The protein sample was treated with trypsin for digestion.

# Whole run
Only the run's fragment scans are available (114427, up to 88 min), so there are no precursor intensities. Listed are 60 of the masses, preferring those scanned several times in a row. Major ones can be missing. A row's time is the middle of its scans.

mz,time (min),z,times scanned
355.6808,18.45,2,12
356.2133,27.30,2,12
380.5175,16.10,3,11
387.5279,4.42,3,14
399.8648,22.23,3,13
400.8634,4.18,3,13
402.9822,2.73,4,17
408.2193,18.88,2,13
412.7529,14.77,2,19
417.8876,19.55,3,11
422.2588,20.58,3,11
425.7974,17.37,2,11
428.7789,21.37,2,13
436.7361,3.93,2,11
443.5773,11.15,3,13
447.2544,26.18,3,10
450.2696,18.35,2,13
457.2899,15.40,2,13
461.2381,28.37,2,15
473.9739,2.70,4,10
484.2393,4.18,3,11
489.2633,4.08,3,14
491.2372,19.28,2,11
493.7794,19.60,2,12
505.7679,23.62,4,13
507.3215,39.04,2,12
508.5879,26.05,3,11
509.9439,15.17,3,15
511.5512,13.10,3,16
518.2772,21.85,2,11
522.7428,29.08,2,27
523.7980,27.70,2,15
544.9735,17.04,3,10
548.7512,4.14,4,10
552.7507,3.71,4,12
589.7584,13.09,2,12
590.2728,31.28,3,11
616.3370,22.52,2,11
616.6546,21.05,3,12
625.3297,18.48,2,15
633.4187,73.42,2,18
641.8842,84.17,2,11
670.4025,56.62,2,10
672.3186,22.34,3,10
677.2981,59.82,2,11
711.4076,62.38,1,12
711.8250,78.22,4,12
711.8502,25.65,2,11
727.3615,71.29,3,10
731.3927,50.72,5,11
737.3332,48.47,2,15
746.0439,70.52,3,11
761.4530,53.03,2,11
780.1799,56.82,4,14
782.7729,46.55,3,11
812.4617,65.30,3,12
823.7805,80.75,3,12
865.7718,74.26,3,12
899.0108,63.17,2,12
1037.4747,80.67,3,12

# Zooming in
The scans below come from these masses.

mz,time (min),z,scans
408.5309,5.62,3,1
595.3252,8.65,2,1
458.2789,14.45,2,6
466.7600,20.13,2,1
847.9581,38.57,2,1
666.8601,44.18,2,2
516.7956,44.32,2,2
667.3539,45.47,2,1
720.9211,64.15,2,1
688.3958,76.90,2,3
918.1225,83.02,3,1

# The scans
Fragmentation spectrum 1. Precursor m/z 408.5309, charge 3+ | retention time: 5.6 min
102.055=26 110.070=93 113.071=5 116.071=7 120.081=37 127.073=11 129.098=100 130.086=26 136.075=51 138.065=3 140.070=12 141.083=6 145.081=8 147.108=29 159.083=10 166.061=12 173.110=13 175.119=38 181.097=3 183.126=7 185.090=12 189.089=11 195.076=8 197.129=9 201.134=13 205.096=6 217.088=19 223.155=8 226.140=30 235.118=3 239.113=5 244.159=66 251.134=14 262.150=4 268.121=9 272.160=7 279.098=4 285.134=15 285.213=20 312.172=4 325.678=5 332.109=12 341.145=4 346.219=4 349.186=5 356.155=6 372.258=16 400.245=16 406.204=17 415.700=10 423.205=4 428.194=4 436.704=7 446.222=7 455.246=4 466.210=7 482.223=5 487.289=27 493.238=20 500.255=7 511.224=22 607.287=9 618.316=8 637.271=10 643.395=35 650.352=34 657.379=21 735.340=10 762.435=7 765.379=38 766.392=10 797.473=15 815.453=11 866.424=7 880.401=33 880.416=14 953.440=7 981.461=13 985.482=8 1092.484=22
Candidates:
* IETDDYDKPK [firm]
Fragment matches:
136.075 → Imm-Y
765.379 → y6
650.352 → y5
880.401 → y7
487.289 → y4
130.086 → y1-NH3
102.055 → Imm-E
1092.484 → y9-H2O
372.258 → y3
981.461 → y8
332.109 → TDD internal
482.223 → y8-H2O^2
325.678 → y5^2

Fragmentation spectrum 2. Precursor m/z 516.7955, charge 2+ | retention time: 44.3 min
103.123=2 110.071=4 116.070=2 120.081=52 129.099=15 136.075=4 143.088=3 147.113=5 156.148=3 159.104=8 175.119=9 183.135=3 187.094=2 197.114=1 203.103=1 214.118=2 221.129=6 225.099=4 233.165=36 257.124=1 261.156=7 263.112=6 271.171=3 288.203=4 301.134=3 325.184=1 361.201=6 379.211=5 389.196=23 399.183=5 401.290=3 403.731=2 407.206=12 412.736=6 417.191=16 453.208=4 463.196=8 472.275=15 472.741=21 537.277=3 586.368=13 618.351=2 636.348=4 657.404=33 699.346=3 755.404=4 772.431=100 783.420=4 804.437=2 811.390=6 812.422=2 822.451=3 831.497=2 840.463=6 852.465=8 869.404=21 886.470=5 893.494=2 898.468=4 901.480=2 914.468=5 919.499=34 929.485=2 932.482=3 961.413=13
Candidates:
* LFDANAILR [firm]
Fragment matches:
772.431 → y7
120.081 → Imm-F
233.165 → a2
919.499 → y8
657.404 → y6
586.368 → y5
175.119 → y1
840.463 → b8-H2O
755.404 → y7-NH3
288.203 → y2
401.290 → y3
901.480 → y8-H2O
257.124 → ANA internal

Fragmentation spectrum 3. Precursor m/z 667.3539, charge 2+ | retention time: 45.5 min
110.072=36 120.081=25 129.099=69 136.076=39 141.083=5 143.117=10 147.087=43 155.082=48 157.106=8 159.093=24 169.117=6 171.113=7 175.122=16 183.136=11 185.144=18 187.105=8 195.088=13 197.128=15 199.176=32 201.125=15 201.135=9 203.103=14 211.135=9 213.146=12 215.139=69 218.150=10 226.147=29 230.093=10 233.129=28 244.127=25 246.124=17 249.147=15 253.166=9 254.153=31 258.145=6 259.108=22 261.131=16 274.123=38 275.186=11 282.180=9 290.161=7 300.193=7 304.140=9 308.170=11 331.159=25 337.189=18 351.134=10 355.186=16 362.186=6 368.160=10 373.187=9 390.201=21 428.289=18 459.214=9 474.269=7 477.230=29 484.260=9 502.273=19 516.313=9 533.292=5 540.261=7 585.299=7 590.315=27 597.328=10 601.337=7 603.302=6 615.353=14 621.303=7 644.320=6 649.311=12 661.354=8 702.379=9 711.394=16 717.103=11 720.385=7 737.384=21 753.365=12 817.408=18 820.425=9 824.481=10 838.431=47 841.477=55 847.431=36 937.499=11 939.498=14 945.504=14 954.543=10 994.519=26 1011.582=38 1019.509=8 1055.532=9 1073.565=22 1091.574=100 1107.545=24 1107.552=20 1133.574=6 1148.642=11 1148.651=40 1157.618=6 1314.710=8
Candidates:
* ELPGVTFLSNKQ[Deamidated] [good]
* ELPGVTFLSN[Deamidated]KQ [speculative]
Localization is not certain.
Fragment matches under the best match:
1091.574 → y10
215.139 → a2
838.431 → y7
477.230 → y4
590.315 → y5
994.519 → y9
120.081 → Imm-F
1073.565 → y10-H2O
737.384 → y6
390.201 → y3
615.353 → PGVTFL internal
937.499 → y8
597.328 → b6
820.425 → y7-H2O
258.145 → y2-H2O

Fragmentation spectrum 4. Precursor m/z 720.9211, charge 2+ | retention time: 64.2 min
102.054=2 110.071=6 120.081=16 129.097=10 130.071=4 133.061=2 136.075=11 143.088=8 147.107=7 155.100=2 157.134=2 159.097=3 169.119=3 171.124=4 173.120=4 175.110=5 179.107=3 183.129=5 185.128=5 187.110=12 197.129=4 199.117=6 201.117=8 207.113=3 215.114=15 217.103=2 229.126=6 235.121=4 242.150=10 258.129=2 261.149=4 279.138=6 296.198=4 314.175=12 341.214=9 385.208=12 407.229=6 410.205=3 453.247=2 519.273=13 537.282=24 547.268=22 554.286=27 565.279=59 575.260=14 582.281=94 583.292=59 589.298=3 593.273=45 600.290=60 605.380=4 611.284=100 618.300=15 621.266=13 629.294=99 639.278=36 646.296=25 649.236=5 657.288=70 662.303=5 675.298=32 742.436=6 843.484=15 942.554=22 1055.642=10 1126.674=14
Candidates:
* DVVAIVTHGIFLR isolated at M+1 [tentative]
Fragment matches:
942.554 → y8
120.081 → Imm-F
843.484 → y7
1126.674 → y10
314.175 → b3
187.110 → a2
385.208 → b4
1055.642 → y9
742.436 → y6
110.071 → Imm-H
605.380 → y5

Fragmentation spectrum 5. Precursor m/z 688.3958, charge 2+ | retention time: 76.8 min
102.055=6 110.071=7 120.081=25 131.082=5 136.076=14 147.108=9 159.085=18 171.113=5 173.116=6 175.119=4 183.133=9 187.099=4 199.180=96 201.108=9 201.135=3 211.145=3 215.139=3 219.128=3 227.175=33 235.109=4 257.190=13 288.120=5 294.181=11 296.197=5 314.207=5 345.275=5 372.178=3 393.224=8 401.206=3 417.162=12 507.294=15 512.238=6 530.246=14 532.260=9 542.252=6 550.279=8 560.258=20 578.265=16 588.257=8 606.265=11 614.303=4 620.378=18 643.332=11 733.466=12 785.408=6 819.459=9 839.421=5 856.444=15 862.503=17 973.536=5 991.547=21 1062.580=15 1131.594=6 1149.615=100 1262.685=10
Candidates:
* IISAEEILNVFK [firm]
Fragment matches:
1149.615 → y10
199.180 → a2
227.175 → b2
120.081 → Imm-F
991.547 → y8
620.378 → y5
862.503 → y7
507.294 → y4
1062.580 → y9
733.466 → y6
417.162 → SAEE internal
643.332 → b6
294.181 → y2
1262.685 → y11
1131.594 → y10-H2O
102.055 → Imm-E
973.536 → y8-H2O
314.207 → b3
296.197 → b3-H2O
288.120 → SAE internal
401.206 → ISAE internal
372.178 → EEI internal

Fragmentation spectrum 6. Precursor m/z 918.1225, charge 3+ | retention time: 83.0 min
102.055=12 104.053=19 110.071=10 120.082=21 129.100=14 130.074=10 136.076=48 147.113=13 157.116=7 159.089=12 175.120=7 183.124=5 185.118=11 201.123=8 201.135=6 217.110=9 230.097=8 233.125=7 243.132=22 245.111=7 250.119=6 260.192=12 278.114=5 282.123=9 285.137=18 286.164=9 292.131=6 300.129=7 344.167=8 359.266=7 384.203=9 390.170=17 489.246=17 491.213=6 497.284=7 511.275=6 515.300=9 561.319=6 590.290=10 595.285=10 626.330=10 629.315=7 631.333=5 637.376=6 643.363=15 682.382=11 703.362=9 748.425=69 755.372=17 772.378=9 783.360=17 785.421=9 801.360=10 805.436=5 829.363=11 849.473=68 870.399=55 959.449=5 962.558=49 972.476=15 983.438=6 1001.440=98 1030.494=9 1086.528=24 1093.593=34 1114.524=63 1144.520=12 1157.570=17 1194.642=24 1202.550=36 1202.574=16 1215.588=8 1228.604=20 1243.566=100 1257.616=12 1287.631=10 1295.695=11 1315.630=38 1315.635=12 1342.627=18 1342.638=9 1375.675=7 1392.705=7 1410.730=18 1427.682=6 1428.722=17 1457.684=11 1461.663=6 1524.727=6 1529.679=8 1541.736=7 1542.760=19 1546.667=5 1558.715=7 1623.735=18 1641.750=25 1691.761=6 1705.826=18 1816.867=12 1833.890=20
Candidates:
* HFVLEEDMLEVDTTMLTPYEVLK [firm]
Fragment matches:
1243.566 → b10
1001.440 → b8
748.425 → y6
849.473 → y7
1114.524 → b9
870.399 → b7
962.558 → y8
136.076 → Imm-Y
1093.593 → y9
1641.750 → b14-H2O
1086.528 → a9
1194.642 → y10
243.132 → LE internal
120.082 → Imm-F
104.053 → Imm-M
285.137 → b2
1410.730 → y12
755.372 → b6
147.113 → y1
102.055 → Imm-E
1295.695 → y11
110.071 → Imm-H
626.330 → b5
384.203 → b3
1342.638 → b11
497.284 → b4
1392.705 → y12-H2O
1558.715 → b13
359.266 → y3
983.438 → b8-H2O
491.213 → TPYE internal

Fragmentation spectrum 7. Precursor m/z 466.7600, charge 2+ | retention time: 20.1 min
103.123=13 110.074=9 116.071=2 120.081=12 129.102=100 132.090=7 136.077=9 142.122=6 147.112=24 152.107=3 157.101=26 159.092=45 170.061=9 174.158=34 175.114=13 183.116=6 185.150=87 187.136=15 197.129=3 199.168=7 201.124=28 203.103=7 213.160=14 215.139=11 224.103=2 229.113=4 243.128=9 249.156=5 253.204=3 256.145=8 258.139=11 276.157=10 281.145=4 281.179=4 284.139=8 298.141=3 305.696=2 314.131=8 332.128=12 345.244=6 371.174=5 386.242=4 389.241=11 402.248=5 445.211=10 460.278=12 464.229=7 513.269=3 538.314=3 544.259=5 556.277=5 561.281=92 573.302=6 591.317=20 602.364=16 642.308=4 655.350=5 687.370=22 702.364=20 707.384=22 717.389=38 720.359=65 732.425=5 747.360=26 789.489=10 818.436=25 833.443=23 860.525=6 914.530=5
Candidates:
* VIEMALEK [firm]
Fragment matches:
129.102 → y1-H2O
720.359 → y6
147.112 → y1
833.443 → y7
591.317 → y5
213.160 → b2
460.278 → y4
389.241 → y3
276.157 → y2
573.302 → y5-H2O

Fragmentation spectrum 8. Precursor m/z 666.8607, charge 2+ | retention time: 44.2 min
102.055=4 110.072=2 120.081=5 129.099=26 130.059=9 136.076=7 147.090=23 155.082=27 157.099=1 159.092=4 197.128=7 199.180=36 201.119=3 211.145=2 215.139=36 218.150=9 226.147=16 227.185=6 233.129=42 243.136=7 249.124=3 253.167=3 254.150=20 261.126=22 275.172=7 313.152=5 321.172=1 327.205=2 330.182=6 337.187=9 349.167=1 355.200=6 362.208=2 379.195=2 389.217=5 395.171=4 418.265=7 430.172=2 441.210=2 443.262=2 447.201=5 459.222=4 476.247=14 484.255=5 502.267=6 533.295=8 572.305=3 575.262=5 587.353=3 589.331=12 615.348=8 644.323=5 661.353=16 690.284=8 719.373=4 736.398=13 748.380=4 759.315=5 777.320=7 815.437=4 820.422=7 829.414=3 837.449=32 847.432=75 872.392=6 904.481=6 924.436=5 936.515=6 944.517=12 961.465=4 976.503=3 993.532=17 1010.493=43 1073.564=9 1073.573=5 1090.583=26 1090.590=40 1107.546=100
Relative to scan 3, this peptide measures about 0.99 Da lighter. Shifted by that mass: that scan's y3 to 389.217, y4 to 476.247, y5 to 589.331, y6 to 736.398, y7 to 837.449.
Candidates:
* ELPGVTFLSNKQ [firm]
Fragment matches:
1090.590 → y10
215.139 → a2
837.449 → y7
254.150 → PGV internal
993.532 → y9
476.247 → y4
736.398 → y6
944.517 → b9
589.331 → y5
1073.564 → y10-NH3
615.348 → PGVTFL internal
820.422 → y7-NH3
275.172 → y2
243.136 → b2
355.200 → PGVT internal
936.515 → y8
502.267 → PGVTF internal
120.081 → Imm-F
389.217 → y3
459.222 → y4-NH3
719.373 → y6-NH3
102.055 → a1
572.305 → y5-NH3
976.503 → y9-NH3
379.195 → b4-H2O
443.262 → LSNK internal
362.208 → TFL internal
Looks chimeric with: LLPYWQDSIAK, 2+, precursor 667.36. Ions: y2 218.150, y4 418.265, y5 533.295, y6 661.353, y7 847.432, y8 1010.493, y9 1107.546

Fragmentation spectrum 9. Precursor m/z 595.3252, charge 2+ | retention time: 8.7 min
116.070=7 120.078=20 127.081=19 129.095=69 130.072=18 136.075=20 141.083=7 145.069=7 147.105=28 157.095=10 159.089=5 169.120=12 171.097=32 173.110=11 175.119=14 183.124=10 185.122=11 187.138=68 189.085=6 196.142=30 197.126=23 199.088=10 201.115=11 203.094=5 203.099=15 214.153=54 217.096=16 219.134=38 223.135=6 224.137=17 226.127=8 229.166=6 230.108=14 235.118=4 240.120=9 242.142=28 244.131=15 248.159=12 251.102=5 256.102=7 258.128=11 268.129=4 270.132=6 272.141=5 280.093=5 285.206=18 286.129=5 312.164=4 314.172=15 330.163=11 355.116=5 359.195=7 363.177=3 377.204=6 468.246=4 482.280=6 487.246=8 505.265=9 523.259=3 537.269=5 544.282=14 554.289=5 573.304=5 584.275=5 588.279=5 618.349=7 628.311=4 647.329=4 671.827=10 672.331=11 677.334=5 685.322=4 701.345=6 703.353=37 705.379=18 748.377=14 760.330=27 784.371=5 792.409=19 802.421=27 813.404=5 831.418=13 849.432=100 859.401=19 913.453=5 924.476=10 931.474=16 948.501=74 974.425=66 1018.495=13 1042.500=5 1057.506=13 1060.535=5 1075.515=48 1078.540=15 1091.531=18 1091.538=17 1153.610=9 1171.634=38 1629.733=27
Candidates:
* QIVGSSLQETK [firm]
Fragment matches:
849.432 → y8
948.501 → y9
214.153 → a2
792.409 → y7
705.379 → y6
224.137 → b2-H2O
931.474 → y9-NH3
244.131 → VGS internal
831.418 → y8-H2O
248.159 → y2
924.476 → b9-H2O
505.265 → y4
487.246 → y4-H2O
359.195 → y3-H2O
618.349 → y5
377.204 → y3
554.289 → b6-H2O
468.246 → b5-NH3

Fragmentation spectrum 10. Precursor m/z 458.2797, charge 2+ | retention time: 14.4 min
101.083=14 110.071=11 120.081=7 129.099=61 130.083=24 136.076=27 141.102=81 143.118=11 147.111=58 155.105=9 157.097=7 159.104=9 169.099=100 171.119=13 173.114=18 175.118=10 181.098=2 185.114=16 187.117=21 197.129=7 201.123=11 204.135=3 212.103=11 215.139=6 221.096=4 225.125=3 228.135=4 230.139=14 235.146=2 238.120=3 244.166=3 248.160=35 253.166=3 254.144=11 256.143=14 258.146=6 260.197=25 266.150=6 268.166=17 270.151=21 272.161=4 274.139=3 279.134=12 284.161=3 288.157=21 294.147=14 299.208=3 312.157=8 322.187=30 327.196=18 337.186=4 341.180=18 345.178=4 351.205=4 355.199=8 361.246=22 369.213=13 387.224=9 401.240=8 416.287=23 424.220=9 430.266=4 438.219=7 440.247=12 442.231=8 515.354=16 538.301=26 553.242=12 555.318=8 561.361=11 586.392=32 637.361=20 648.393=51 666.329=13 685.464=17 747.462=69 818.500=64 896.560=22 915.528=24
Candidates:
* PAVTSTVLK [good]
Fragment matches:
169.099 → b2
141.102 → a2
747.462 → y7
818.500 → y8
147.111 → y1
648.393 → y6
260.197 → y2
288.157 → VTS internal
268.166 → b3
369.213 → b4
401.240 → y8-NH3^2
272.161 → AVT internal
351.205 → b4-H2O

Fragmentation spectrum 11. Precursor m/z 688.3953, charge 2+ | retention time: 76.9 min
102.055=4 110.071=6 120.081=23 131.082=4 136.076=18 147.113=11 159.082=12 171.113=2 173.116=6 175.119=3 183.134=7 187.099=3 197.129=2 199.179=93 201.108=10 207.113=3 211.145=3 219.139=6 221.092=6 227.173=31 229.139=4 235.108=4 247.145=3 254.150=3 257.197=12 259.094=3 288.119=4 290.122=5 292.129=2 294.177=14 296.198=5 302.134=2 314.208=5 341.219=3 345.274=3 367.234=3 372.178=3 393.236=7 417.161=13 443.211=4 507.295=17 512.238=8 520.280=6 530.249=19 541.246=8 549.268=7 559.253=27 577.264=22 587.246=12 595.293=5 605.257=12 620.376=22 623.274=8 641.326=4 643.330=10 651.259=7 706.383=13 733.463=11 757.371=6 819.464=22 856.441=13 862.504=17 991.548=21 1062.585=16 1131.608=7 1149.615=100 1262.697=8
The same precursor as scan 5 and at about the same time. The peaks in common include scan 5's y4, y5, y6, y7, y8, y9, y10 and y11.
Candidates:
* IISAEEILNVFK [firm]
Fragment matches:
1149.615 → y10
199.179 → a2
227.173 → b2
120.081 → Imm-F
620.376 → y5
991.548 → y8
862.504 → y7
507.295 → y4
1062.585 → y9
294.177 → y2
417.161 → SAEE internal
733.463 → y6
147.113 → y1
643.330 → b6
1262.697 → y11
1131.608 → y10-H2O
314.208 → b3
296.198 → b3-H2O
102.055 → Imm-E
443.211 → AEEI internal
288.119 → SAE internal
341.219 → ILN internal
367.234 → y6^2
372.178 → EEI internal
259.094 → EE internal
247.145 → VF internal

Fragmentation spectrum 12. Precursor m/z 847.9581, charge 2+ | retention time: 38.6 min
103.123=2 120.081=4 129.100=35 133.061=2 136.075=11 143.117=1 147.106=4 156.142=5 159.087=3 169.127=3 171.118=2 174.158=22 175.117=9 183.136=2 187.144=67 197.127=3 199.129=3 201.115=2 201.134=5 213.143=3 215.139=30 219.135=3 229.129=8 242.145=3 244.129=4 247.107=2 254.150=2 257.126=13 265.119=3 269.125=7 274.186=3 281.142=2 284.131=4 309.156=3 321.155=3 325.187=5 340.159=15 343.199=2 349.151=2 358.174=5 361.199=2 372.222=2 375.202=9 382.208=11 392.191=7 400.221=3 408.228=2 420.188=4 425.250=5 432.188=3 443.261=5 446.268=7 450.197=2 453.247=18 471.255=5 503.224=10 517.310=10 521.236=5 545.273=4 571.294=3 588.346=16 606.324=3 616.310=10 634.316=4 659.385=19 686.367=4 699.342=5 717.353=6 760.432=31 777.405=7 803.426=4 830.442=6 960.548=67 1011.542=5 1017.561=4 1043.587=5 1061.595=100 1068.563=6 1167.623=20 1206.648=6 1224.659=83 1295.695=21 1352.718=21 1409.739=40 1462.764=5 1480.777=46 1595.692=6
Candidates:
* TIAGGAYTLSTAAAATVR [firm]
Fragment matches:
1061.595 → y11
1224.659 → y12
960.548 → y10
187.144 → a2
1480.777 → y16
1409.739 → y15
760.432 → y8
215.139 → b2
1295.695 → y13
1352.718 → y14
659.385 → y7
453.247 → b6-H2O
588.346 → y6
257.126 → AGGA internal
136.075 → Imm-Y
382.208 → b5-H2O
616.310 → b7-H2O
517.310 → y5
175.117 → y1
446.268 → y4
830.442 → b9-H2O
717.353 → b8-H2O
1206.648 → y12-H2O
471.255 → b6
325.187 → b4-H2O
1462.764 → y16-H2O
1043.587 → y11-H2O
443.261 → a6
634.316 → b7
244.129 → TAA internal
606.324 → a7
400.221 → b5
274.186 → y2
197.127 → b2-H2O
265.119 → YT internal
349.151 → GGAY internal
343.199 → b4
247.107 → YT-H2O internal
372.222 → a5

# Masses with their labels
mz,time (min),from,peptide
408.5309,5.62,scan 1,IETDDYDKPK
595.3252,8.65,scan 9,QIVGSSLQETK
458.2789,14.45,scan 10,PAVTSTVLK
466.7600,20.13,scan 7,VIEMALEK
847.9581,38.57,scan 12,TIAGGAYTLSTAAAATVR
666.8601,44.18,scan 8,ELPGVTFLSNKQ
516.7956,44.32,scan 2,LFDANAILR
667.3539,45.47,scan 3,ELPGVTFLSNKQ[Deamidated] (site uncertain)
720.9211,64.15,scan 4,DVVAIVTHGIFLR isolated at M+1 (uncertain)
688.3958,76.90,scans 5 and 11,IISAEEILNVFK
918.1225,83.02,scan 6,HFVLEEDMLEVDTTMLTPYEVLK